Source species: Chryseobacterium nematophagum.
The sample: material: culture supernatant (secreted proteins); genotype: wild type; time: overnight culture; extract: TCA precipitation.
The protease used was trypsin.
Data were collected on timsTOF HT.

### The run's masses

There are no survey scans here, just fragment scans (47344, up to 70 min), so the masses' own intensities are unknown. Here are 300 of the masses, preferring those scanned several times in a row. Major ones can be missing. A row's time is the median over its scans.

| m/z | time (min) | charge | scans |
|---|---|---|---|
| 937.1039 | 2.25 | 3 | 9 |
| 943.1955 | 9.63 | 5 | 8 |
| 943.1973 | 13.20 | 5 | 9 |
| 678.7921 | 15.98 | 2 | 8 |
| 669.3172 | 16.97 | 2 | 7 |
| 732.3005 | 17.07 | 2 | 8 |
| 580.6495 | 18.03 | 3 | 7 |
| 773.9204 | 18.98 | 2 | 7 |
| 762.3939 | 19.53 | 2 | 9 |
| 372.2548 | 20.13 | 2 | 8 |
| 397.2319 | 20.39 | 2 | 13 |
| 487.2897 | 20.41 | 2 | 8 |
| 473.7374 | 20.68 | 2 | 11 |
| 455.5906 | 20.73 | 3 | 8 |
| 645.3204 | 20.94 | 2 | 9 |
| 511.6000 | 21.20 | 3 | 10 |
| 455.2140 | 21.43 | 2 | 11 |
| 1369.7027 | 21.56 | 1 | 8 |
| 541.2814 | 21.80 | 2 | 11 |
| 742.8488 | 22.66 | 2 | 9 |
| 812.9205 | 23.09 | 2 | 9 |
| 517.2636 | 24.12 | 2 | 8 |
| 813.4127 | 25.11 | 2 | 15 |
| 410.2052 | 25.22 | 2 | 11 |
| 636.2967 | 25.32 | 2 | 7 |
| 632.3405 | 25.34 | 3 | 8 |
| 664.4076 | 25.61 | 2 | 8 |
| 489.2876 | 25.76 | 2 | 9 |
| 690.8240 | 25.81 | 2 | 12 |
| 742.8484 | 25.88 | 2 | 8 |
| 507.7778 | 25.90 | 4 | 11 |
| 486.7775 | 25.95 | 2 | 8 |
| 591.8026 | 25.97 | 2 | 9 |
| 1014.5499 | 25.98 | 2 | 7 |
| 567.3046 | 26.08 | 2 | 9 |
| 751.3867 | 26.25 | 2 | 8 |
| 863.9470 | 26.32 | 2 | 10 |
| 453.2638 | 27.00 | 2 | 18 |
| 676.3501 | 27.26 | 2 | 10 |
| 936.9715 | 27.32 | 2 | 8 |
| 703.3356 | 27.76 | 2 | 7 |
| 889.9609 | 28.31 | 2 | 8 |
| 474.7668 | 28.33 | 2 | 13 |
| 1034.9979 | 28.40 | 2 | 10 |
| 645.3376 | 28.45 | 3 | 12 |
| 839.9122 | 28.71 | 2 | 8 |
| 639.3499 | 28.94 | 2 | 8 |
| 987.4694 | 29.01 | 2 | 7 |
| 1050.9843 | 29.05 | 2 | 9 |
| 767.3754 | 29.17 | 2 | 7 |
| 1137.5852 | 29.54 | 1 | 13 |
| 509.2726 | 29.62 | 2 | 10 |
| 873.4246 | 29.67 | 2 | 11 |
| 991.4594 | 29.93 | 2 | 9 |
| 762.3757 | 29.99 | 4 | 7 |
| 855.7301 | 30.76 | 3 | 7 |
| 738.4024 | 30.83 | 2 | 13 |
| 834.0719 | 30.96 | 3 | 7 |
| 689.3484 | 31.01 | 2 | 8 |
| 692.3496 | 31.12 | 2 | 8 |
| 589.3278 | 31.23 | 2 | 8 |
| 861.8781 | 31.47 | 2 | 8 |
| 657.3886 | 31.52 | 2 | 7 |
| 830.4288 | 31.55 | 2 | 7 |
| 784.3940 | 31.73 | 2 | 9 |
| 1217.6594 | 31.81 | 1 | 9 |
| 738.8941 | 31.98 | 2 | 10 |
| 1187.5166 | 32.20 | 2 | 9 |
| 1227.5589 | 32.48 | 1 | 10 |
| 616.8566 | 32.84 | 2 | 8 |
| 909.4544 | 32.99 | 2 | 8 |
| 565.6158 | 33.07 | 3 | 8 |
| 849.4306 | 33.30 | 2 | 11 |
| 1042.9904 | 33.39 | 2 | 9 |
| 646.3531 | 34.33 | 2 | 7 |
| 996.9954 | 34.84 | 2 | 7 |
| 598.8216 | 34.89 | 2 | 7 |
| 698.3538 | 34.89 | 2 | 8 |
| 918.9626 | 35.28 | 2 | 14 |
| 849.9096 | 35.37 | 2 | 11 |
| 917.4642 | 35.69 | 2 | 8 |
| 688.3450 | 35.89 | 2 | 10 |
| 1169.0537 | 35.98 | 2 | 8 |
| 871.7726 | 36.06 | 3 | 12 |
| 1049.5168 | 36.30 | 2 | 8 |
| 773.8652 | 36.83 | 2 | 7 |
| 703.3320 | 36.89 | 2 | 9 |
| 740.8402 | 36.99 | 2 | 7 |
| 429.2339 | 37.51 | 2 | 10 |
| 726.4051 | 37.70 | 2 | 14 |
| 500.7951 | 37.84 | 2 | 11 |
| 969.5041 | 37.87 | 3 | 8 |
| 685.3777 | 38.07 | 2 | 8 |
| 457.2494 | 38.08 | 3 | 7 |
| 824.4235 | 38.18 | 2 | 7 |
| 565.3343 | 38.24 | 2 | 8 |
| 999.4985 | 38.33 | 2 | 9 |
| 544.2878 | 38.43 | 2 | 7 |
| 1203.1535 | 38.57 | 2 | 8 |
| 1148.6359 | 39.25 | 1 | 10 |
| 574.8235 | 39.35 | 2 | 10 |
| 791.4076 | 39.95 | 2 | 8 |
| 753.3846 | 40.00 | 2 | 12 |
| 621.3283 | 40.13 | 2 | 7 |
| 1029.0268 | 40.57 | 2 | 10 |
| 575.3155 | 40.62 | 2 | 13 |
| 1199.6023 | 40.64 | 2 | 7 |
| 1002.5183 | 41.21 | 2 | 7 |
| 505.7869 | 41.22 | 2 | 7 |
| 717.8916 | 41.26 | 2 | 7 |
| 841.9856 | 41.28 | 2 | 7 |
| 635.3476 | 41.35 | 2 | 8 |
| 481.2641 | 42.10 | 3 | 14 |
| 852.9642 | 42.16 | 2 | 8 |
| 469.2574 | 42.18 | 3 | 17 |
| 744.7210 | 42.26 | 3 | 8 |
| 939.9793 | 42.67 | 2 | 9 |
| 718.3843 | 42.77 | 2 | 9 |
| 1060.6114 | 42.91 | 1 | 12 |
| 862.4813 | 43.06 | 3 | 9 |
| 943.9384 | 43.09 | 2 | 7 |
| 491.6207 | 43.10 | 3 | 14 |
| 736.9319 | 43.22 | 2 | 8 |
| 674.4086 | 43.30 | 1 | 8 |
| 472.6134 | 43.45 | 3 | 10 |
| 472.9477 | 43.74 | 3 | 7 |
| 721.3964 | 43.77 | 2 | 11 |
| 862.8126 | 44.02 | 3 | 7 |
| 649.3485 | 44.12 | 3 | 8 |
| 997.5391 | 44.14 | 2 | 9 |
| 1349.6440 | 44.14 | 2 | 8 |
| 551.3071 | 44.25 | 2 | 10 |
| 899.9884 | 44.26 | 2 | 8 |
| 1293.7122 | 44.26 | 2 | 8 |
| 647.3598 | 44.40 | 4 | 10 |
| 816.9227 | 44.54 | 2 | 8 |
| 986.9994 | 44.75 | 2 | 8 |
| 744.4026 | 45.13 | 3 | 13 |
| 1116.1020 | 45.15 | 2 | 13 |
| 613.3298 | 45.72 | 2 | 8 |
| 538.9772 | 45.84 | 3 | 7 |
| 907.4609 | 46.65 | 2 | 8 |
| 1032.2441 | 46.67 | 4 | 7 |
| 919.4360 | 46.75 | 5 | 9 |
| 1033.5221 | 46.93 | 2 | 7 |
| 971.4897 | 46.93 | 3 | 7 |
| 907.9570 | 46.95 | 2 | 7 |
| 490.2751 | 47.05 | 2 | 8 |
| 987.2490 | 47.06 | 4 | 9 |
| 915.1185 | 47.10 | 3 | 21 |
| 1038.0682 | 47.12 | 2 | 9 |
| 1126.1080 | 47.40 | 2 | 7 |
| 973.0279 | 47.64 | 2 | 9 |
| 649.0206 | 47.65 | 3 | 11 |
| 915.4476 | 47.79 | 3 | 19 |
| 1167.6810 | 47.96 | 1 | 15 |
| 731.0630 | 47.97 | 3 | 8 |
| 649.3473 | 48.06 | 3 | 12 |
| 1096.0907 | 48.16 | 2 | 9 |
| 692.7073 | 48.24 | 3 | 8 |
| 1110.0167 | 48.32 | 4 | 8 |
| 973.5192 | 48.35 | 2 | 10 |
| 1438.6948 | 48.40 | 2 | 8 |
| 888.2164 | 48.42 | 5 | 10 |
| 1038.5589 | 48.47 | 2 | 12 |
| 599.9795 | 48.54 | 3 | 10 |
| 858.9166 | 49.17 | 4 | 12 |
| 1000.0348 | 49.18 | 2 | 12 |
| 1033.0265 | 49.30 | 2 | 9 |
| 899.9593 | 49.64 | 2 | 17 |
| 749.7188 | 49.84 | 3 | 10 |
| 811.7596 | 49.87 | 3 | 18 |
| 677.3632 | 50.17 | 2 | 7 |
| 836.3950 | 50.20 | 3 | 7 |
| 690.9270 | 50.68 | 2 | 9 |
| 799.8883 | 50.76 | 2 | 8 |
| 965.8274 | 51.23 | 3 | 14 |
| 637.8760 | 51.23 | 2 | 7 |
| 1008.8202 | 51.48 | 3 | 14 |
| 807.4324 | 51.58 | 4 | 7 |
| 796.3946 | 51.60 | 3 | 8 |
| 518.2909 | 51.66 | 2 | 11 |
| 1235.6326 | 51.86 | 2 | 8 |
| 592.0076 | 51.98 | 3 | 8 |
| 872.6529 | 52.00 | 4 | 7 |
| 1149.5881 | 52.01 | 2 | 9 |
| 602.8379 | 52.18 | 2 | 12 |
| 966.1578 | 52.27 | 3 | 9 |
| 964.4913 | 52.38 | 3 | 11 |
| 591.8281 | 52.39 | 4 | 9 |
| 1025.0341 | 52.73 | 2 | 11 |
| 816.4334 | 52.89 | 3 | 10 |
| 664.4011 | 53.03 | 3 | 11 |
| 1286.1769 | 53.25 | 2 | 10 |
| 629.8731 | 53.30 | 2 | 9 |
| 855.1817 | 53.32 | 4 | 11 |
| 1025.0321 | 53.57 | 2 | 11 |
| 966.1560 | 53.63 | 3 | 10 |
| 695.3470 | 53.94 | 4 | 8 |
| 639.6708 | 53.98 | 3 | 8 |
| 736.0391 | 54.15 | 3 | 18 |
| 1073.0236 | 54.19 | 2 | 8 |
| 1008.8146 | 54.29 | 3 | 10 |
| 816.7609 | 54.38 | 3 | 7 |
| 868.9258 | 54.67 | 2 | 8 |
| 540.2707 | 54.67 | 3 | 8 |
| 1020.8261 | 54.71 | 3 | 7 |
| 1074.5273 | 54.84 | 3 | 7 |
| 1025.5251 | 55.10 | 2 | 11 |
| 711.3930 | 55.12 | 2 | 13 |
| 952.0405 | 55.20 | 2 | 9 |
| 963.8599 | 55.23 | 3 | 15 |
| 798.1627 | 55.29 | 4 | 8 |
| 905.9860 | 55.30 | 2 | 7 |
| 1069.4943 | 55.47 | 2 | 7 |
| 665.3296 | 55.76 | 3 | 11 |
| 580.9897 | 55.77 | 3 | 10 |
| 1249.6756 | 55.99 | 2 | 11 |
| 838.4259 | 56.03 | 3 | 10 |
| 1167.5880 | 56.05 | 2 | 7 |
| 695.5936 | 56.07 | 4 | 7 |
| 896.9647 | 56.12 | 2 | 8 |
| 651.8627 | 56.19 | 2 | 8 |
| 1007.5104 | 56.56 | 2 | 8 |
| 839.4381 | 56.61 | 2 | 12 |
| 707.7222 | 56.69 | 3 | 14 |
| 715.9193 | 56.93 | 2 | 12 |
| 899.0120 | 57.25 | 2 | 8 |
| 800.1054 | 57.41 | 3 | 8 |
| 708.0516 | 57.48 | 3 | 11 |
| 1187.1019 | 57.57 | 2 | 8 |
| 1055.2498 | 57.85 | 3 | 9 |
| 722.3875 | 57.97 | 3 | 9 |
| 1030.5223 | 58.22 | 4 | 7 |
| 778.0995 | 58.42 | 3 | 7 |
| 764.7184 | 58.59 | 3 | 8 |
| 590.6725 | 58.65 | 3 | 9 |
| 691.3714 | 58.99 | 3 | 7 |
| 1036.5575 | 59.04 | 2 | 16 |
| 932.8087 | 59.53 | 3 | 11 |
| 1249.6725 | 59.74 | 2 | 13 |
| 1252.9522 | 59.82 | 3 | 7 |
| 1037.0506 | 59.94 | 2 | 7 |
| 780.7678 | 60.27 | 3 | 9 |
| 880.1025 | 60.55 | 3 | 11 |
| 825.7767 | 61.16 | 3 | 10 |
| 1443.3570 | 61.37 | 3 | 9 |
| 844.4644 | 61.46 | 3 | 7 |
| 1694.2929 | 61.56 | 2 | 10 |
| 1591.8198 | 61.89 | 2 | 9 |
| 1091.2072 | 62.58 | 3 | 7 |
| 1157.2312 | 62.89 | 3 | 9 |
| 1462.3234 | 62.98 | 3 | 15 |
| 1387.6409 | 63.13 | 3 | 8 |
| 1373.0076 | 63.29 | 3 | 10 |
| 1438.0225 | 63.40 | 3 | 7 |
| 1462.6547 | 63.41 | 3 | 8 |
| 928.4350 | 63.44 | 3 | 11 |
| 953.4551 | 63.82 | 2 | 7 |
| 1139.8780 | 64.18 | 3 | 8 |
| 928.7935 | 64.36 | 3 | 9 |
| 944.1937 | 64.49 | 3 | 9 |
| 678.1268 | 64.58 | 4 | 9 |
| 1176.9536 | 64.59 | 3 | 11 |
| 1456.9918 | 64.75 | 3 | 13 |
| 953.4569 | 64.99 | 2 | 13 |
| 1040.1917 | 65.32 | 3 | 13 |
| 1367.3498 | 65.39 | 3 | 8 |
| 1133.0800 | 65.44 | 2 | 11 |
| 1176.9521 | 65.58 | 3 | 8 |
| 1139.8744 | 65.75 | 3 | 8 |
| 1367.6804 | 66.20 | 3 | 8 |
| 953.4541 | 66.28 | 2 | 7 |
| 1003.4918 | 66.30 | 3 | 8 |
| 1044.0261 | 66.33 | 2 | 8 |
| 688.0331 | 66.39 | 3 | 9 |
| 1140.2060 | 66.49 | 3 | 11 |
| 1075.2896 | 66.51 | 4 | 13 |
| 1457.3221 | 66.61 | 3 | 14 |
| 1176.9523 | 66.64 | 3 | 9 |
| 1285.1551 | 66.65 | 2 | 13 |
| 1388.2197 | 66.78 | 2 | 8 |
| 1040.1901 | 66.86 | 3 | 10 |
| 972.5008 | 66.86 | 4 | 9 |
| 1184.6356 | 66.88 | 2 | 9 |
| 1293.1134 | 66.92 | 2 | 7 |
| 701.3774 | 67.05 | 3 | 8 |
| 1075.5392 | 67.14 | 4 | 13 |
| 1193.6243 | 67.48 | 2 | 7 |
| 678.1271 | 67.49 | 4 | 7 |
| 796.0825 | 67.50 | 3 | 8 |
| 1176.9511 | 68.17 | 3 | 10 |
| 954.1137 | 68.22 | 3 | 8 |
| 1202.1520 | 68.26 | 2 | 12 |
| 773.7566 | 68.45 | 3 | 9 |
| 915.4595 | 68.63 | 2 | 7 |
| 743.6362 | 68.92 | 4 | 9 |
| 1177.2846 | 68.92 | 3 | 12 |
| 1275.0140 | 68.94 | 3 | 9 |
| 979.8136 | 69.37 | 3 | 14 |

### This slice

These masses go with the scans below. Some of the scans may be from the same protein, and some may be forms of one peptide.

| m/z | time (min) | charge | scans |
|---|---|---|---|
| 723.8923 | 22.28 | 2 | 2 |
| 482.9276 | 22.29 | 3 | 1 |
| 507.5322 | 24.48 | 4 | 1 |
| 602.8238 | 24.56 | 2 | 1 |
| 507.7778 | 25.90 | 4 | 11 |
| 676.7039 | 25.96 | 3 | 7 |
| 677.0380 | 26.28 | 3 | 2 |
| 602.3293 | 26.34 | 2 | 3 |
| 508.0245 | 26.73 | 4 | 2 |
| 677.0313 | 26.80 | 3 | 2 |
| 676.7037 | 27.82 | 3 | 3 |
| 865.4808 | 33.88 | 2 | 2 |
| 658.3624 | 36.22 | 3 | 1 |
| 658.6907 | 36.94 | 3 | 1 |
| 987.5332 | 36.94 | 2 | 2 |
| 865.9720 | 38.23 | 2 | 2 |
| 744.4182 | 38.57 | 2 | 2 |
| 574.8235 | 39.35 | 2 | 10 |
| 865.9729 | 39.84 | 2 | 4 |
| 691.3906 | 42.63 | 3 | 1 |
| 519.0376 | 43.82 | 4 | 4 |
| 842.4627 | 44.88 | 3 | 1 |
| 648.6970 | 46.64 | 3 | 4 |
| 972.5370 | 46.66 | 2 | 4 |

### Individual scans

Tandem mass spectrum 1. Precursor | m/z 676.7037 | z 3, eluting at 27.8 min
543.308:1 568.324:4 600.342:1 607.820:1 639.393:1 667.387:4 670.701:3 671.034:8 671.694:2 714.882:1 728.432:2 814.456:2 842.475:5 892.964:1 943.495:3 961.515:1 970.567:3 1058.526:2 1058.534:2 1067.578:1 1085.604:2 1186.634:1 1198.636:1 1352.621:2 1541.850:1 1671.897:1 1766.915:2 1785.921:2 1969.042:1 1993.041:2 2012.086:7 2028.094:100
Best hit: RPTVNVFEN(deam)KNKIENPK 0.99
Source protein: T9SS C-terminal target domain-containing protein (D1632_11050, A0A3M7LD22)
Matched peaks: 543.308 = y9^2; 568.324 = b5; 600.342 = y5; 607.820 = y10^2; 639.393 = a6; 667.387 = b6; 670.701 = parent-H2O^3; 671.034 = parent-NH3^3; 714.882 = b12^2; 728.432 = y6; 814.456 = b7; 842.475 = y7; 892.964 = b15^2; 943.495 = b8; 970.567 = y8; 1058.526 = b9; 1067.578 = y9-H2O; 1085.604 = y9; 1186.634 = b10; 1541.850 = b13; 1766.915 = b15-H2O; 2028.094 = parent

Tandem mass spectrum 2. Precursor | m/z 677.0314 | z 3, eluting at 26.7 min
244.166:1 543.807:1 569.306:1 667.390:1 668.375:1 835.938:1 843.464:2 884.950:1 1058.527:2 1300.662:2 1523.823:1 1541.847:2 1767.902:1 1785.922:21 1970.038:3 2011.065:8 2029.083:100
Compared with scan 1, this peptide measures about 0.98 Da heavier. Shared peaks include that scan's b9 and b13. Shifted by that mass: scan 1's b5 to 569.306, b6 to 668.375, y7 to 843.464.
Best hit: RPTVN(deam)VFENKNKIEN(deam)PK 0.85
Source protein: T9SS C-terminal target domain-containing protein (D1632_11050, A0A3M7LD22)
Matched peaks: 244.166 = y2; 569.306 = b5; 668.375 = b6; 835.938 = b14^2; 843.464 = y7; 884.950 = b15-NH3^2; 1058.527 = b9; 1300.662 = b11; 1523.823 = b13-H2O; 1541.847 = b13; 1767.902 = b15-H2O; 1785.922 = b15; 2029.083 = parent

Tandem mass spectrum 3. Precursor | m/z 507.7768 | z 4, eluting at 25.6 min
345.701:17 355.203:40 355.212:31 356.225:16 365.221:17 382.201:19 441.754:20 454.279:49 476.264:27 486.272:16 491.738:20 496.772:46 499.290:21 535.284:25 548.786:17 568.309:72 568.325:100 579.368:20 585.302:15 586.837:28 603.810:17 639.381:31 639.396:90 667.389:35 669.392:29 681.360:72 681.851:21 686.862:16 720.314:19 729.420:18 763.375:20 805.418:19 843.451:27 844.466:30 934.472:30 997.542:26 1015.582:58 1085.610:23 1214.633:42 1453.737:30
Same neutral mass as scan 1, at another charge, but 2 min earlier. A modification may sit on another residue here, which would move the fragments between the two sites. Recurring here: that scan's b5, b6 and y9.
Best hit: RPTVNVFENKNKIEN(deam)PK 0.65; RPTVNVFENKN(deam)KIENPK 0.15
Same sequence; the site is what is uncertain.
Source protein: T9SS C-terminal target domain-containing protein (D1632_11050, A0A3M7LD22), if the peptide is right
Matched peaks, taking the likeliest candidate: 355.212 = b3; 454.279 = b4; 486.272 = y8^2; 568.325 = b5; 639.396 = a6; 667.389 = b6; 681.360 = y11^2; 729.420 = y6; 843.451 = y7; 1085.610 = y9; 1214.633 = y10

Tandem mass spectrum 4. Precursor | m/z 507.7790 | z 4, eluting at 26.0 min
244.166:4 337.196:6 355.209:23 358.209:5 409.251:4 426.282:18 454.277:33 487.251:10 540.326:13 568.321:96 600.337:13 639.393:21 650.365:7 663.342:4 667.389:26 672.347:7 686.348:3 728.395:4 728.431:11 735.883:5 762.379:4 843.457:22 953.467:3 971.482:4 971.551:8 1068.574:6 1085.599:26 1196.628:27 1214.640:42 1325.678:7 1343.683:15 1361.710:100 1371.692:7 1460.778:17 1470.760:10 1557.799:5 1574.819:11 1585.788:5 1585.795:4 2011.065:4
The same neutral mass as scan 1, in a different charge state, but 2 min earlier. A modification may sit on another residue here, which would move the fragments between the two sites. Shared peaks include scan 1's b5, b6, y5, y6 and y9.
Best hit: RPTVNVFENKN(deam)KIENPK 0.99
Source protein: T9SS C-terminal target domain-containing protein (D1632_11050, A0A3M7LD22)
Matched peaks: 244.166 = y2; 337.196 = b3-H2O; 355.209 = b3; 358.209 = y3; 426.282 = a4; 454.277 = b4; 487.251 = y4; 540.326 = a5; 568.321 = b5; 600.337 = y5; 639.393 = a6; 650.365 = b6-NH3; 667.389 = b6; 672.347 = y11-H2O^2; 728.431 = y6; 843.457 = y7; 971.551 = y8; 1068.574 = y9-NH3; 1085.599 = y9; 1196.628 = y10-H2O; 1214.640 = y10; 1361.710 = y11; 1460.778 = y12; 1557.799 = y13-NH3; 1574.819 = y13

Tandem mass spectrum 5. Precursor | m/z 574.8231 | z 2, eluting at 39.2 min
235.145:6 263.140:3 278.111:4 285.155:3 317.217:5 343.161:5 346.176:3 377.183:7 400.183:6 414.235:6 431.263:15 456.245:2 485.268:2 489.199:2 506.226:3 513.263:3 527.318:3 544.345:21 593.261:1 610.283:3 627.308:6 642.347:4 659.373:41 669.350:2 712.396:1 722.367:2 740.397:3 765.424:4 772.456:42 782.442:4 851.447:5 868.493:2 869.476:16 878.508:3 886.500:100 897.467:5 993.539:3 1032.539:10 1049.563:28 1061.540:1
Best hit: VYNLDINGLK 0.99
Source protein: T9SS C-terminal target domain-containing protein (D1632_11050, A0A3M7LD22)
Matched peaks: 235.145 = a2; 263.140 = b2; 285.155 = internal ING; 317.217 = y3; 343.161 = internal NLD; 377.183 = b3; 400.183 = internal DING; 414.235 = y4-NH3; 431.263 = y4; 456.245 = internal NLDI; 506.226 = internal YNLD; 527.318 = y5-NH3; 544.345 = y5; 642.347 = y6-NH3; 659.373 = y6; 772.456 = y7; 868.493 = y8-H2O; 869.476 = y8-NH3; 886.500 = y8; 1032.539 = y9-NH3; 1049.563 = y9

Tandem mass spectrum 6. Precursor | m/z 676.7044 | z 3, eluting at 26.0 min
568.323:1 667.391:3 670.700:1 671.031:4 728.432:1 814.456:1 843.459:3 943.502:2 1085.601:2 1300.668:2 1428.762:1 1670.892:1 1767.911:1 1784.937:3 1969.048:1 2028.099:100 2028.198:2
Same precursor as scan 1, but 2 min earlier. A modification may sit on another residue here, which would move the fragments between the two sites. The peaks in common include that scan's b5, b6, b7, b8, y6 and y9.
Best hit: RPTVNVFENKN(deam)KIENPK 0.98
Source protein: T9SS C-terminal target domain-containing protein (D1632_11050, A0A3M7LD22)
Matched peaks: 568.323 = b5; 667.391 = b6; 670.700 = parent-H2O^3; 671.031 = parent-NH3^3; 728.432 = y6; 814.456 = b7; 843.459 = y7; 943.502 = b8; 1085.601 = y9; 1300.668 = b11; 1428.762 = b12; 1670.892 = b14; 1767.911 = b15-NH3; 1784.937 = b15; 2028.099 = parent

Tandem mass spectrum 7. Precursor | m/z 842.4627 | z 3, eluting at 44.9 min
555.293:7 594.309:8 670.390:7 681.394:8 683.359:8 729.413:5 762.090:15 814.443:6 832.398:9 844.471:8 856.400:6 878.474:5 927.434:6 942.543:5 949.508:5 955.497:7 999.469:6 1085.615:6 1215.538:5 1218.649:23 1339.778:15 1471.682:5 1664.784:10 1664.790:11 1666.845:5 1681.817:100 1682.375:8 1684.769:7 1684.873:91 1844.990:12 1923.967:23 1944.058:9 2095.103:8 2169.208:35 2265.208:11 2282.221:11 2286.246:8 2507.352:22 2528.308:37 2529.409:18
Best hit: IENPKVYNLDINGLKNALSNAPK 0.90
Source protein: T9SS C-terminal target domain-containing protein (D1632_11050, A0A3M7LD22)
Matched peaks: 670.390 = y13^2; 681.394 = b6; 814.443 = y8; 942.543 = y9; 1339.778 = y13; 1844.990 = y17; 1944.058 = y18; 2169.208 = y20; 2265.208 = b21-NH3; 2282.221 = b21

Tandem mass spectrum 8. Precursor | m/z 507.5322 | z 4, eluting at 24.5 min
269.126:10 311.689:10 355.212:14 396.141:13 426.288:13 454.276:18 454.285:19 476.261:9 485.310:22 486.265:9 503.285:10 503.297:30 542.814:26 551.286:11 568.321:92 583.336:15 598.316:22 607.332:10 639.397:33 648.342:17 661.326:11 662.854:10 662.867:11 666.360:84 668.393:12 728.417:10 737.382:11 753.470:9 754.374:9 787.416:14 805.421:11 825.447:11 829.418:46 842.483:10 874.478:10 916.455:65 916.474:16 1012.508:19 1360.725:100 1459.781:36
Relative to scan 4, this peptide measures about 0.99 Da lighter. Shared peaks include that scan's b3, b4, b5 and y6. Moved by the same mass: that scan's y7 to 842.483, y11 to 1360.725, y12 to 1459.781.
Best hit: RPTVNVFENKNKIENPK 0.99
Source protein: T9SS C-terminal target domain-containing protein (D1632_11050, A0A3M7LD22)
Matched peaks: 355.212 = b3; 454.276 = b4; 542.814 = y9^2; 551.286 = b5-NH3; 568.321 = b5; 598.316 = y10-H2O^2; 607.332 = y10^2; 728.417 = y6; 787.416 = y13^2; 825.447 = y7-NH3; 842.483 = y7; 1360.725 = y11; 1459.781 = y12
Looks chimeric with: VSYYTQVR [z=2] - 503.297 = y4; 666.360 = y5; 829.418 = y6; 916.455 = y7

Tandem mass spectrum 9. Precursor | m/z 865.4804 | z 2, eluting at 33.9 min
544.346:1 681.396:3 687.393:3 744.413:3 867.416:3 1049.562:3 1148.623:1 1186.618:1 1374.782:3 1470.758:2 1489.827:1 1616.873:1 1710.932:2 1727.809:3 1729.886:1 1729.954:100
Compared with scan 7, the neutral mass is about 795.42 Da lighter. Shared peaks include scan 7's b6. Shifted by that mass: scan 7's y13 to 544.346 (y5 here), y17 to 1049.562 (y9 here), y18 to 1148.623 (y10 here).
Best hit: IENPKVYNLDINGLK 0.90
Source protein: T9SS C-terminal target domain-containing protein (D1632_11050, A0A3M7LD22)
Matched peaks: 544.346 = y5; 681.396 = b6; 687.393 = y12^2; 744.413 = y13^2; 1049.562 = y9; 1148.623 = y10; 1186.618 = b10; 1470.758 = b13; 1616.873 = y14; 1729.954 = parent

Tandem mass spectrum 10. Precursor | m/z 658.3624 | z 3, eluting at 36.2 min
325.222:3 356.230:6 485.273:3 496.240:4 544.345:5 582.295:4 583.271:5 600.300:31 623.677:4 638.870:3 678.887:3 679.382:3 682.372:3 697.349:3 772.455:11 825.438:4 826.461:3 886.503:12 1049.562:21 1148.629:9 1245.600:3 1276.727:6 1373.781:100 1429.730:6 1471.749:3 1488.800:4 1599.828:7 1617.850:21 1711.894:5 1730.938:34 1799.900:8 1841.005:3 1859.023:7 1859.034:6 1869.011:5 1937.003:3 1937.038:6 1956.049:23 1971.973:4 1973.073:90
Against scan 9, the neutral mass is about 243.12 Da heavier. Recurring here: that scan's y5, y9 and y10. Shifted by that mass: scan 9's b10 to 1429.730 (b12 here).
Best hit: NKIEN(deam)PKVYNLDINGLK 0.99
Source protein: T9SS C-terminal target domain-containing protein (D1632_11050, A0A3M7LD22)
Matched peaks: 325.222 = internal PKV; 356.230 = b3; 485.273 = b4; 544.345 = y5; 582.295 = b5-H2O; 583.271 = b5-NH3; 600.300 = b5; 638.870 = y11^2; 678.887 = y12-NH3^2; 697.349 = b6; 772.455 = y7; 825.438 = b7; 886.503 = y8; 1049.562 = y9; 1148.629 = y10; 1276.727 = y11; 1373.781 = y12; 1429.730 = b12; 1488.800 = y13; 1599.828 = y14-H2O; 1617.850 = y14; 1730.938 = y15; 1841.005 = y16-H2O; 1859.023 = y16; 1973.073 = parent

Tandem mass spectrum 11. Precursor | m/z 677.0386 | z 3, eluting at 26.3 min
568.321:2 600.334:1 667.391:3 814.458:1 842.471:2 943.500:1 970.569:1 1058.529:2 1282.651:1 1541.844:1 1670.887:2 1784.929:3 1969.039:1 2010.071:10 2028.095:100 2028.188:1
Best hit: RPTVNVFEN(deam)KNKIENPK as its M+1 isotope 0.90
Source protein: T9SS C-terminal target domain-containing protein (D1632_11050, A0A3M7LD22)
Matched peaks: 568.321 = b5; 600.334 = y5; 667.391 = b6; 814.458 = b7; 842.471 = y7; 943.500 = b8; 970.569 = y8; 1058.529 = b9; 1282.651 = b11-H2O; 1541.844 = b13; 1670.887 = b14; 1784.929 = b15; 2028.095 = parent

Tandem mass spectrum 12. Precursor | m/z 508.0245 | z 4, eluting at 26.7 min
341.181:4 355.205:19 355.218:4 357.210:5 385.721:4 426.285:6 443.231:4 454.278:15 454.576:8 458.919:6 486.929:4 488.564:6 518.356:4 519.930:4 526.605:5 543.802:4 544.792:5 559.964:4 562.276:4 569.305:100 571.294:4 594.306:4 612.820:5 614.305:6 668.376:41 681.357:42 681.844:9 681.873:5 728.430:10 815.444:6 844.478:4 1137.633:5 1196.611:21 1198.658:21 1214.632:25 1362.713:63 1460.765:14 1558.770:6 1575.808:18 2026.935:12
Relative to scan 6, this peptide measures about 0.98 Da heavier. The peaks in common include scan 6's y6. Shifted by that mass: scan 6's b5 to 569.305, b6 to 668.376, b7 to 815.444.
Best hit: RPTVN(deam)VFEN(deam)KNKIENPK 0.80; RPTVN(deam)VFENKN(deam)KIENPK 0.10
Same sequence; the site is what is uncertain.
Source protein: T9SS C-terminal target domain-containing protein (D1632_11050, A0A3M7LD22)
Matched peaks, taking the likeliest candidate: 341.181 = y3-NH3; 355.205 = b3; 426.285 = a4; 454.278 = b4; 454.576 = y11^3; 569.305 = b5; 594.306 = b10^2; 668.376 = b6; 681.357 = y11^2; 728.430 = y6; 815.444 = b7; 1196.611 = y10-H2O; 1214.632 = y10; 1460.765 = y12; 1558.770 = y13-NH3; 1575.808 = y13

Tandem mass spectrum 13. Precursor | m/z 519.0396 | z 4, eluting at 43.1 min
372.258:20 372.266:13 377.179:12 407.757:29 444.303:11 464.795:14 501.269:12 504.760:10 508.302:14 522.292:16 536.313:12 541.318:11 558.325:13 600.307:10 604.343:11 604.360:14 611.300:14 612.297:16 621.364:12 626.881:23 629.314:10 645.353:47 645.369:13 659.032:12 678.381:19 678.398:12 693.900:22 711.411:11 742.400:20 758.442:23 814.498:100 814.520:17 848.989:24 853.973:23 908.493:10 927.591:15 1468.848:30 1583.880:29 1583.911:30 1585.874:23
Against scan 5, this peptide measures about 924.50 Da heavier. Recurring here: that scan's b3. Moved by the same mass: scan 5's y5 to 1468.848 (y14 here), y6 to 1583.880 (y15 here).
Best hit: VYNLDINGLKNALSN(deam)APKK 0.95
Source protein: T9SS C-terminal target domain-containing protein (D1632_11050, A0A3M7LD22)
Matched peaks: 372.258 = y3; 377.179 = b3; 536.313 = y10^2; 558.325 = y5; 604.343 = y17^3; 621.364 = y12^2; 645.353 = y6; 678.381 = y13^2; 758.442 = y7; 848.989 = y16^2; 1468.848 = y14; 1583.880 = y15

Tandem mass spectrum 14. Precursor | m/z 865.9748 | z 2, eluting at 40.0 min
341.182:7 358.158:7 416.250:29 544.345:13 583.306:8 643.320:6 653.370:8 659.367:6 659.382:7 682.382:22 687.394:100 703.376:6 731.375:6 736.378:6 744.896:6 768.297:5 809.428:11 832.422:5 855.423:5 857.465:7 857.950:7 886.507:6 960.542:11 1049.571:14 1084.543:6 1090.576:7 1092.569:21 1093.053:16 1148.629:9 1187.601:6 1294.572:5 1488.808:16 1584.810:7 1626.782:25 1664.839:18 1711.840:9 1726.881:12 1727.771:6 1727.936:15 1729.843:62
Against scan 9, the neutral mass is about 0.99 Da heavier. The peaks in common include that scan's y5, y9, y10 and y12^2. Shifted by that mass, divided by the ion's charge: scan 9's b6 to 682.382, b10 to 1187.601, y13^2 to 744.896.
Best hit: IEN(deam)PKVYNLDINGLK 0.99
Source protein: T9SS C-terminal target domain-containing protein (D1632_11050, A0A3M7LD22)
Matched peaks: 341.182 = internal N(deam)PK; 358.158 = b3; 544.345 = y5; 583.306 = b5; 659.367 = y6; 682.382 = b6; 687.394 = y12^2; 736.378 = b13^2; 744.896 = y13^2; 809.428 = y14^2; 857.465 = parent-NH3^2; 886.507 = y8; 1049.571 = y9; 1148.629 = y10; 1187.601 = b10; 1488.808 = y13; 1584.810 = b14

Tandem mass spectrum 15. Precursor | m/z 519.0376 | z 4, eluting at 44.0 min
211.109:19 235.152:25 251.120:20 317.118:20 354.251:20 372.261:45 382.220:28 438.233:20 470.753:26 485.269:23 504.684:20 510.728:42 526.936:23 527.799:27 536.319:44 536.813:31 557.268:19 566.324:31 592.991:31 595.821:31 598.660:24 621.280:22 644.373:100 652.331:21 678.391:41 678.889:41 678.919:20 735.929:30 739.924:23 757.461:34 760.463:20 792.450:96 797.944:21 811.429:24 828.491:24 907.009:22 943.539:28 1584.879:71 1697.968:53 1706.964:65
The same precursor as scan 13. A modification may sit on another residue here, which would move the fragments between the two sites. The peaks in common include scan 13's y3, y10^2 and y13^2.
Best hit: VYNLDINGLKN(deam)ALSNAPKK 0.85; VYNLDIN(deam)GLKNALSNAPKK 0.10
Same sequence; the site is what is uncertain.
Source protein: T9SS C-terminal target domain-containing protein (D1632_11050, A0A3M7LD22)
Matched peaks, taking the likeliest candidate: 354.251 = y3-H2O; 372.261 = y3; 527.799 = y10-NH3^2; 536.319 = y10^2; 566.324 = y16^3; 644.373 = y6; 678.391 = y13^2; 678.889 = y13^2 M+1; 757.461 = y7; 792.450 = y15^2; 828.491 = y8; 943.539 = y9

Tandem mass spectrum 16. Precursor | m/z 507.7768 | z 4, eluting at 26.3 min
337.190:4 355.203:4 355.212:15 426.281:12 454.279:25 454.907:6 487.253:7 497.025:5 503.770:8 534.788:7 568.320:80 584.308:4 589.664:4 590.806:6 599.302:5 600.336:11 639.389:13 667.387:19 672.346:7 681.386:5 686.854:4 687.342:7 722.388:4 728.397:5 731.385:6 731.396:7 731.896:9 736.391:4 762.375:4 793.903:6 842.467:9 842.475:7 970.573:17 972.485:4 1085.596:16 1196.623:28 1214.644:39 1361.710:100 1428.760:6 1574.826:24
Same precursor as scan 4 and at about the same time. A modification may sit on another residue here, which would move the fragments between the two sites. Shared peaks include that scan's b5, b6, y4, y5, y9, y10, y11 and y13.
Best hit: RPTVNVFEN(deam)KNKIENPK 0.98
Source protein: T9SS C-terminal target domain-containing protein (D1632_11050, A0A3M7LD22)
Matched peaks: 355.212 = b3; 426.281 = a4; 454.279 = b4; 487.253 = y4; 534.788 = y9-NH3^2; 568.320 = b5; 599.302 = y10-NH3^2; 600.336 = y5; 667.387 = b6; 672.346 = y11-H2O^2; 722.388 = y12-NH3^2; 842.475 = y7; 970.573 = y8; 1085.596 = y9; 1196.623 = y10-H2O; 1214.644 = y10; 1361.710 = y11; 1428.760 = b12; 1574.826 = y13

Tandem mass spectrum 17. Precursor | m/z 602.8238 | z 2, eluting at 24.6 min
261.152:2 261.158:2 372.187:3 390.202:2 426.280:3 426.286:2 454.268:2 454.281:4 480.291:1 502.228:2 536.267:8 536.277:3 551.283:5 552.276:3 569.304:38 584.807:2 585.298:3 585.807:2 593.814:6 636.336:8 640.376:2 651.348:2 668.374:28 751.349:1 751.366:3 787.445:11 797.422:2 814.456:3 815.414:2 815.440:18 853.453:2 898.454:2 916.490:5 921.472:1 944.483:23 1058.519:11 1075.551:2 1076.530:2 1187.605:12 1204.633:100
Compared with scan 2, this peptide measures about 824.44 Da lighter. The peaks in common include that scan's b5, b6 and b9.
Best hit: RPTVN(deam)VFENK 0.99
Source protein: T9SS C-terminal target domain-containing protein (D1632_11050, A0A3M7LD22)
Matched peaks: 261.158 = y2; 372.187 = y3-H2O; 390.202 = y3; 426.286 = a4; 454.281 = b4; 552.276 = b5-NH3; 569.304 = b5; 593.814 = parent-H2O^2; 636.336 = y5; 640.376 = a6; 651.348 = b6-NH3; 668.374 = b6; 751.366 = y6; 787.445 = a7; 797.422 = b7-H2O; 815.440 = b7; 916.490 = a8; 944.483 = b8; 1058.519 = b9; 1204.633 = parent

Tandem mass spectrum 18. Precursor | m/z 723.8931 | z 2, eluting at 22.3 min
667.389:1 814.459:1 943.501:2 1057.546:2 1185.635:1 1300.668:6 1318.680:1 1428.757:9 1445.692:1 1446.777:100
Against scan 1, this peptide measures about 581.32 Da lighter. Shared peaks include scan 1's b6, b7 and b8.
Best hit: RPTVNVFENKN(deam)K 0.85
Source protein: T9SS C-terminal target domain-containing protein (D1632_11050, A0A3M7LD22)
Matched peaks: 667.389 = b6; 814.459 = b7; 943.501 = b8; 1057.546 = b9; 1185.635 = b10; 1300.668 = b11; 1446.777 = parent

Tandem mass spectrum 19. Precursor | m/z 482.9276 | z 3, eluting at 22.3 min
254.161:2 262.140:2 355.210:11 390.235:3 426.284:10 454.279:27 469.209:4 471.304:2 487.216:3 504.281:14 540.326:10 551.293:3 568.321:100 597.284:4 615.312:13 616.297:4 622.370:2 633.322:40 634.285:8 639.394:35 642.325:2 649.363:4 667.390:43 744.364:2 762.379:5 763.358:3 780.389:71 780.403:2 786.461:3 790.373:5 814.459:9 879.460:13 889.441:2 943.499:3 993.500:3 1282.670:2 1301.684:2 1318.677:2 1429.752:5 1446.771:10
The same neutral mass as scan 18, at another charge and at about the same time. The peaks in common include scan 18's b6, b7 and b8.
Best hit: RPTVNVFENKN(deam)K 0.98
Source protein: T9SS C-terminal target domain-containing protein (D1632_11050, A0A3M7LD22)
Matched peaks: 254.161 = b2; 262.140 = y2; 355.210 = b3; 390.235 = y3; 426.284 = a4; 454.279 = b4; 487.216 = internal ENKN(deam); 504.281 = y4; 540.326 = a5; 551.293 = b5-NH3; 568.321 = b5; 615.312 = y5-H2O; 616.297 = y5-NH3; 633.322 = y5; 639.394 = a6; 642.325 = b11-NH3^2; 667.390 = b6; 762.379 = y6-H2O; 763.358 = y6-NH3; 780.389 = y6; 786.461 = a7; 814.459 = b7; 879.460 = y7; 943.499 = b8; 993.500 = y8; 1446.771 = parent

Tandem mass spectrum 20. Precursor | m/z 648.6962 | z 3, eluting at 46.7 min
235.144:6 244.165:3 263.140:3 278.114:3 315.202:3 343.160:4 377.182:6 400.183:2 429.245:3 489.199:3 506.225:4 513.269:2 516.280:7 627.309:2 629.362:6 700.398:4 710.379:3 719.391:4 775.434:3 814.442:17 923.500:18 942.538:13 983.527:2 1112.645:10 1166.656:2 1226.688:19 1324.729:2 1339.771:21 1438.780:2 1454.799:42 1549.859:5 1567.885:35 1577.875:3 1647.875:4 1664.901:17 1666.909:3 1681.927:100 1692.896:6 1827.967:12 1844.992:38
Against scan 7, this peptide measures about 581.30 Da lighter. Shared peaks include that scan's y8, y9, y13 and y17.
Best hit: VYNLDINGLKNALSNAPK 0.99
Source protein: T9SS C-terminal target domain-containing protein (D1632_11050, A0A3M7LD22)
Matched peaks: 235.144 = a2; 244.165 = y2; 263.140 = b2; 278.114 = internal YN; 315.202 = y3; 343.160 = internal NLD; 377.182 = b3; 400.183 = internal DING; 429.245 = y4; 506.225 = internal YNLD; 516.280 = y5; 629.362 = y6; 700.398 = y7; 719.391 = y14-NH3^2; 775.434 = y15-H2O^2; 814.442 = y8; 942.538 = y9; 1112.645 = y11; 1226.688 = y12; 1339.771 = y13; 1454.799 = y14; 1549.859 = y15-H2O; 1567.885 = y15; 1664.901 = y16-NH3; 1681.927 = y16; 1827.967 = y17-NH3; 1844.992 = y17

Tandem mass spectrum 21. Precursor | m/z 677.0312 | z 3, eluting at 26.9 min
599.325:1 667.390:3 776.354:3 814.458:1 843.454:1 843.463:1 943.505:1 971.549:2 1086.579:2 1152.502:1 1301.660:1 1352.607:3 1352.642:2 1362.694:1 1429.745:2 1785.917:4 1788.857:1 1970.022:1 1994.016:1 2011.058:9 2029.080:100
Relative to scan 6, the neutral mass is about 0.98 Da heavier. Recurring here: that scan's b6, b7, b8 and y7. Moved by the same mass: scan 6's b11 to 1301.660, b12 to 1429.745, b15 to 1785.917, y9 to 1086.579.
Best hit: RPTVNVFEN(deam)KN(deam)KIENPK 0.85
Source protein: T9SS C-terminal target domain-containing protein (D1632_11050, A0A3M7LD22)
Matched peaks: 667.390 = b6; 814.458 = b7; 843.454 = y7; 943.505 = b8; 971.549 = y8; 1086.579 = y9; 1301.660 = b11; 1362.694 = y11; 1429.745 = b12; 1785.917 = b15; 2029.080 = parent

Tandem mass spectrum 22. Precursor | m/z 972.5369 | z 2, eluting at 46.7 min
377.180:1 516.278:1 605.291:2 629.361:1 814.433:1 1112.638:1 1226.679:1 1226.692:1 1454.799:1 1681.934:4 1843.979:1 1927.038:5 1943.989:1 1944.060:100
Same neutral mass as scan 20, at another charge and at about the same time. Recurring here: scan 20's b3, y5, y6, y8, y11, y12, y14 and y16.
Best hit: VYNLDINGLKNALSNAPK 0.90
Source protein: T9SS C-terminal target domain-containing protein (D1632_11050, A0A3M7LD22)
Matched peaks: 377.180 = b3; 516.278 = y5; 605.291 = b5; 629.361 = y6; 814.433 = y8; 1112.638 = y11; 1226.679 = y12; 1454.799 = y14; 1681.934 = y16; 1944.060 = parent

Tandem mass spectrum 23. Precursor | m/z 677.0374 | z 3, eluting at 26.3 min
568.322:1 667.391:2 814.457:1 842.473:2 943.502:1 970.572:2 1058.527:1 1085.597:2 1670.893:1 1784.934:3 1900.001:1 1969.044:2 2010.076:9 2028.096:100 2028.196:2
Best hit: RPTVNVFEN(deam)KNKIENPK as its M+1 isotope 0.90
Source protein: T9SS C-terminal target domain-containing protein (D1632_11050, A0A3M7LD22)
Matched peaks: 568.322 = b5; 667.391 = b6; 814.457 = b7; 842.473 = y7; 943.502 = b8; 970.572 = y8; 1058.527 = b9; 1085.597 = y9; 1670.893 = b14; 1784.934 = b15; 2028.096 = parent

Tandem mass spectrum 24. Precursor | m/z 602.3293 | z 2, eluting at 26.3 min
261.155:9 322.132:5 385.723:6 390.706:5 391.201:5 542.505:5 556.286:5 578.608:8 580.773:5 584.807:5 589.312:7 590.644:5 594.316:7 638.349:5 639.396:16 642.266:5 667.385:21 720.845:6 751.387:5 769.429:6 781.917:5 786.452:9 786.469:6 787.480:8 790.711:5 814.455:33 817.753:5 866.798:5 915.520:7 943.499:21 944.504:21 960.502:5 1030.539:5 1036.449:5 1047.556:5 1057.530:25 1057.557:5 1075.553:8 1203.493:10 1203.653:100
Compared with scan 17, the neutral mass is about 0.99 Da lighter. Recurring here: scan 17's y2. Shifted by that mass: that scan's b6 to 667.385, b7 to 814.455, b8 to 943.499, b9 to 1057.530.
Best hit: RPTVNVFENK 0.99
Source protein: T9SS C-terminal target domain-containing protein (D1632_11050, A0A3M7LD22)
Matched peaks: 261.155 = y2; 639.396 = a6; 667.385 = b6; 814.455 = b7; 943.499 = b8; 944.504 = b8 M+1; 1047.556 = y9; 1057.530 = b9

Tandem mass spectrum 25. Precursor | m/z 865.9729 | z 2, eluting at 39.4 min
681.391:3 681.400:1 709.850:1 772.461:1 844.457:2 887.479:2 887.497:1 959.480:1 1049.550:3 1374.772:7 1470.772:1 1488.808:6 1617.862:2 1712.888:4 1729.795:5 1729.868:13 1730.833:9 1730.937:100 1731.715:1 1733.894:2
Against scan 10, this peptide measures about 242.13 Da lighter. Shared peaks include scan 10's y7, y13 and y14.
Best hit: IENPKVYN(deam)LDINGLK 0.85
Source protein: T9SS C-terminal target domain-containing protein (D1632_11050, A0A3M7LD22)
Matched peaks: 681.391 = b6; 772.461 = y7; 844.457 = b7; 887.479 = y8; 959.480 = b8; 1374.772 = y12; 1470.772 = y13-H2O; 1488.808 = y13; 1617.862 = y14; 1730.937 = parent

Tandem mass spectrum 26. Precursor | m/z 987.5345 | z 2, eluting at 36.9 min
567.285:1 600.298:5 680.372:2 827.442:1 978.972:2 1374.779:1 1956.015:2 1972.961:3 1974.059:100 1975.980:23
Best hit: NKIEN(deam)PKVYNLDIN(deam)GLK 0.30; N(deam)KIENPKVYNLDIN(deam)GLK 0.20; NKIEN(deam)PKVYN(deam)LDINGLK 0.05
Same sequence; the site is what is uncertain.
Source protein: T9SS C-terminal target domain-containing protein (D1632_11050, A0A3M7LD22), if the peptide is right
Matched peaks, taking the likeliest candidate: 600.298 = b5; 1374.779 = y12; 1974.059 = parent

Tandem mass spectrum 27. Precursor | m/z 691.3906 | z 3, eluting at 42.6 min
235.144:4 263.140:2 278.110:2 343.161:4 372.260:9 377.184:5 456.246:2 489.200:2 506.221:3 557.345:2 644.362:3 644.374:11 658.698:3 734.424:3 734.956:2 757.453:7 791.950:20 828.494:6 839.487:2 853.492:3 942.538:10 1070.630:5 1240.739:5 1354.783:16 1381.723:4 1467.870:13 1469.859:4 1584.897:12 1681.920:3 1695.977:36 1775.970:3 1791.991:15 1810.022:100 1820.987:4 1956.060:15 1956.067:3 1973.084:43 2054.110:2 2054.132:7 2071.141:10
Against scan 15, this peptide measures about 0.97 Da lighter. Shared peaks include scan 15's y3, y6, y7 and y8. Moved by the same mass, divided by the ion's charge: that scan's y15^2 to 791.950.
Best hit: VYNLDINGLKNALSNAPKK 0.99
Source protein: T9SS C-terminal target domain-containing protein (D1632_11050, A0A3M7LD22)
Matched peaks: 235.144 = a2; 263.140 = b2; 343.161 = internal NLD; 372.260 = y3; 377.184 = b3; 456.246 = internal NLDI; 557.345 = y5; 644.374 = y6; 757.453 = y7; 791.950 = y15^2; 828.494 = y8; 839.487 = y16-H2O^2; 942.538 = y9; 1070.630 = y10; 1240.739 = y12; 1354.783 = y13; 1467.870 = y14; 1695.977 = y16; 1810.022 = y17; 1956.060 = y18-NH3; 1973.084 = y18

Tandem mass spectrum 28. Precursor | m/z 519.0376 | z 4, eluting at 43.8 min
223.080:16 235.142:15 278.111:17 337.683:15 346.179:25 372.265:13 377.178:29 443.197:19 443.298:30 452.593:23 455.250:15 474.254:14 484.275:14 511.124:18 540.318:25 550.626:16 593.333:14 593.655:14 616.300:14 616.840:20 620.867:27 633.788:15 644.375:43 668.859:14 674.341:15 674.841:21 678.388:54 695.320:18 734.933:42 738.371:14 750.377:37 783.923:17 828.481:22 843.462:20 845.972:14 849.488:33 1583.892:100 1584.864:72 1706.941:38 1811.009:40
Same precursor as scan 15 and at about the same time. A modification may sit on another residue here, which would move the fragments between the two sites. Shared peaks include that scan's y3, y6, y8 and y13^2.
Best hit: VYNLDIN(deam)GLKNALSNAPKK 0.95
Source protein: T9SS C-terminal target domain-containing protein (D1632_11050, A0A3M7LD22)
Matched peaks: 235.142 = a2; 372.265 = y3; 377.178 = b3; 443.298 = y4; 452.593 = y13^3; 540.318 = y5-NH3; 620.867 = y12^2; 644.375 = y6; 678.388 = y13^2; 734.933 = y14^2; 750.377 = b14-NH3^2; 783.923 = y15-NH3^2; 828.481 = y8; 1583.892 = y15; 1811.009 = y17

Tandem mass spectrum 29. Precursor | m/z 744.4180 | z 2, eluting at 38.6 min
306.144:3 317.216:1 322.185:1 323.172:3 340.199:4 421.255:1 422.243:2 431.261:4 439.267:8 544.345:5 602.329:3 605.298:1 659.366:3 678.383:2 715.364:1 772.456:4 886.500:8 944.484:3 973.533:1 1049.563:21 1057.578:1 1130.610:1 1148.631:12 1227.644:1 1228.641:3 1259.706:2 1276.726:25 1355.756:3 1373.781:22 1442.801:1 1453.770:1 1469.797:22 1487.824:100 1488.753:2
Compared with scan 9, the neutral mass is about 242.12 Da lighter. The peaks in common include that scan's y5, y9 and y10. Shifted by that mass: that scan's b6 to 439.267 (b4 here), b10 to 944.484 (b8 here), b13 to 1228.641 (b11 here).
Best hit: NPKVYNLDINGLK 0.99
Source protein: T9SS C-terminal target domain-containing protein (D1632_11050, A0A3M7LD22)
Matched peaks: 317.216 = y3; 322.185 = b3-H2O; 323.172 = b3-NH3; 340.199 = b3; 421.255 = b4-H2O; 422.243 = b4-NH3; 431.261 = y4; 439.267 = b4; 544.345 = y5; 602.329 = b5; 659.366 = y6; 678.383 = y12-H2O^2; 772.456 = y7; 886.500 = y8; 944.484 = b8; 1049.563 = y9; 1130.610 = y10-H2O; 1148.631 = y10; 1228.641 = b11; 1259.706 = y11-NH3; 1276.726 = y11; 1355.756 = y12-H2O; 1373.781 = y12; 1487.824 = parent

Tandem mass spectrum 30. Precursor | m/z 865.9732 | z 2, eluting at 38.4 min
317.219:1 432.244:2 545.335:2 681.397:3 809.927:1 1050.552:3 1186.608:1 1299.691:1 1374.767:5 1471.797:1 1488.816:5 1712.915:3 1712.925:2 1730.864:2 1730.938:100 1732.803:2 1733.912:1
The same precursor as scan 25. A modification may sit on another residue here, which would move the fragments between the two sites. The peaks in common include scan 25's b6, y12 and y13.
Best hit: IENPKVYNLDIN(deam)GLK 0.90
Source protein: T9SS C-terminal target domain-containing protein (D1632_11050, A0A3M7LD22)
Matched peaks: 317.219 = y3; 432.244 = y4; 545.335 = y5; 681.397 = b6; 1050.552 = y9; 1186.608 = b10; 1299.691 = b11; 1374.767 = y12; 1471.797 = y13-NH3; 1488.816 = y13; 1730.938 = parent

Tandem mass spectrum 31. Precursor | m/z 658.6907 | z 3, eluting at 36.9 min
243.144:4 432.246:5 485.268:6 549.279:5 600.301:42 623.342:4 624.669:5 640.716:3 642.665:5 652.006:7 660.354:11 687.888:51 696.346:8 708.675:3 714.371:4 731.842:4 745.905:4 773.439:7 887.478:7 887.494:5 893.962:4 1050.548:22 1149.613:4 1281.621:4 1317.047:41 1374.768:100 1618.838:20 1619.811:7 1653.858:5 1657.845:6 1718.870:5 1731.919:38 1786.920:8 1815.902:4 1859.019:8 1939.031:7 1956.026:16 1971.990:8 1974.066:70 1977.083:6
Against scan 10, the neutral mass is about 0.98 Da heavier. The peaks in common include that scan's b4 and b5. Shifted by that mass: that scan's y7 to 773.439, y8 to 887.478, y9 to 1050.548, y10 to 1149.613, y12 to 1374.768.
Best hit: NKIEN(deam)PKVYNLDIN(deam)GLK 0.99
Source protein: T9SS C-terminal target domain-containing protein (D1632_11050, A0A3M7LD22)
Matched peaks: 243.144 = b2; 432.246 = y4; 485.268 = b4; 600.301 = b5; 660.354 = y6; 687.888 = y12^2; 773.439 = y7; 887.478 = y8; 1050.548 = y9; 1149.613 = y10; 1374.768 = y12; 1618.838 = y14; 1657.845 = b14; 1731.919 = y15; 1974.066 = parent

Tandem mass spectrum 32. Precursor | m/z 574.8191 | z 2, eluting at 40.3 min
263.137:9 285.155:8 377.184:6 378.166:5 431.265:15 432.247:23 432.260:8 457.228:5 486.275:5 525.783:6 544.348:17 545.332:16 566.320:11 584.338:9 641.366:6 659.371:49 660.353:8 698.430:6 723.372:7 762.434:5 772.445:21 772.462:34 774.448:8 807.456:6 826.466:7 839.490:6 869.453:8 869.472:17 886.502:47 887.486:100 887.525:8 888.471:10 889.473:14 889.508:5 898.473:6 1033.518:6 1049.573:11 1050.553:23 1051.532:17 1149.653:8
The same precursor as scan 5. Recurring here: scan 5's b2, b3, y4, y5, y6, y7, y8 and y9.
Best hit: VYNLDINGLK 0.99
Source protein: T9SS C-terminal target domain-containing protein (D1632_11050, A0A3M7LD22)
Matched peaks: 263.137 = b2; 285.155 = internal ING; 377.184 = b3; 431.265 = y4; 544.348 = y5; 641.366 = y6-H2O; 659.371 = y6; 772.462 = y7; 869.472 = y8-NH3; 886.502 = y8; 1049.573 = y9

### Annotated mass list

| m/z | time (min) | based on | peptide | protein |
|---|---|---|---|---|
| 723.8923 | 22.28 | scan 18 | RPTVNVFENKN(deam)K | T9SS C-terminal target domain-containing protein (A0A3M7LD22) |
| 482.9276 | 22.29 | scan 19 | RPTVNVFENKN(deam)K | T9SS C-terminal target domain-containing protein (A0A3M7LD22) |
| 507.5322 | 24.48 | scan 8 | RPTVNVFENKNKIENPK | T9SS C-terminal target domain-containing protein (A0A3M7LD22) |
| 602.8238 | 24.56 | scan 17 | RPTVN(deam)VFENK | T9SS C-terminal target domain-containing protein (A0A3M7LD22) |
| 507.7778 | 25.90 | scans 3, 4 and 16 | RPTVNVFENKN(deam)KIENPK | T9SS C-terminal target domain-containing protein (A0A3M7LD22) |
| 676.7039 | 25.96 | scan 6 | RPTVNVFENKN(deam)KIENPK | T9SS C-terminal target domain-containing protein (A0A3M7LD22) |
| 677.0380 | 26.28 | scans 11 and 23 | RPTVNVFEN(deam)KNKIENPK as its M+1 isotope | T9SS C-terminal target domain-containing protein (A0A3M7LD22) |
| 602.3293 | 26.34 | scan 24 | RPTVNVFENK | T9SS C-terminal target domain-containing protein (A0A3M7LD22) |
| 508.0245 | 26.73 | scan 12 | RPTVN(deam)VFEN(deam)KNKIENPK (site uncertain) | T9SS C-terminal target domain-containing protein (A0A3M7LD22) |
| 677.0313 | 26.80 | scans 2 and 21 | RPTVN(deam)VFENKNKIEN(deam)PK | T9SS C-terminal target domain-containing protein (A0A3M7LD22) |
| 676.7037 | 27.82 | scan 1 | RPTVNVFEN(deam)KNKIENPK | T9SS C-terminal target domain-containing protein (A0A3M7LD22) |
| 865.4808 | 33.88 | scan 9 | IENPKVYNLDINGLK | T9SS C-terminal target domain-containing protein (A0A3M7LD22) |
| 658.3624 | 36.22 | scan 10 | NKIEN(deam)PKVYNLDINGLK | T9SS C-terminal target domain-containing protein (A0A3M7LD22) |
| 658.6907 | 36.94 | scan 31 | NKIEN(deam)PKVYNLDIN(deam)GLK | T9SS C-terminal target domain-containing protein (A0A3M7LD22) |
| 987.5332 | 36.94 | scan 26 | NKIEN(deam)PKVYNLDIN(deam)GLK (only a guess) | T9SS C-terminal target domain-containing protein (A0A3M7LD22), if the peptide is right |
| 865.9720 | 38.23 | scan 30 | IENPKVYNLDIN(deam)GLK | T9SS C-terminal target domain-containing protein (A0A3M7LD22) |
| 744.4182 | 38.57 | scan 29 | NPKVYNLDINGLK | T9SS C-terminal target domain-containing protein (A0A3M7LD22) |
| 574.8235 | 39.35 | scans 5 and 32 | VYNLDINGLK | T9SS C-terminal target domain-containing protein (A0A3M7LD22) |
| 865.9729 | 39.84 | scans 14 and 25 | IEN(deam)PKVYNLDINGLK | T9SS C-terminal target domain-containing protein (A0A3M7LD22) |
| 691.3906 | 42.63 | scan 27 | VYNLDINGLKNALSNAPKK | T9SS C-terminal target domain-containing protein (A0A3M7LD22) |
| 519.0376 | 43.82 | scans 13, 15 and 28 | VYNLDINGLKNALSN(deam)APKK | T9SS C-terminal target domain-containing protein (A0A3M7LD22) |
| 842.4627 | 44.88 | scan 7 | IENPKVYNLDINGLKNALSNAPK | T9SS C-terminal target domain-containing protein (A0A3M7LD22) |
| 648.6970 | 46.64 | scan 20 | VYNLDINGLKNALSNAPK | T9SS C-terminal target domain-containing protein (A0A3M7LD22) |
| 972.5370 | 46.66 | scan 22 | VYNLDINGLKNALSNAPK | T9SS C-terminal target domain-containing protein (A0A3M7LD22) |

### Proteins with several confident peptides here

- Scans 1, 2, 4, 5, 6, 7, 8, 9, 10, 11, 12, 13, 14, 15, 16, 17, 18, 19, 20, 21, 22, 23, 24, 25, 27, 28, 29, 30, 31 and 32: 10 peptides of T9SS C-terminal target domain-containing protein (D1632_11050, A0A3M7LD22). These scans cover residues 31-66 of its 975 residues. Scans 3 and 26 may belong here too.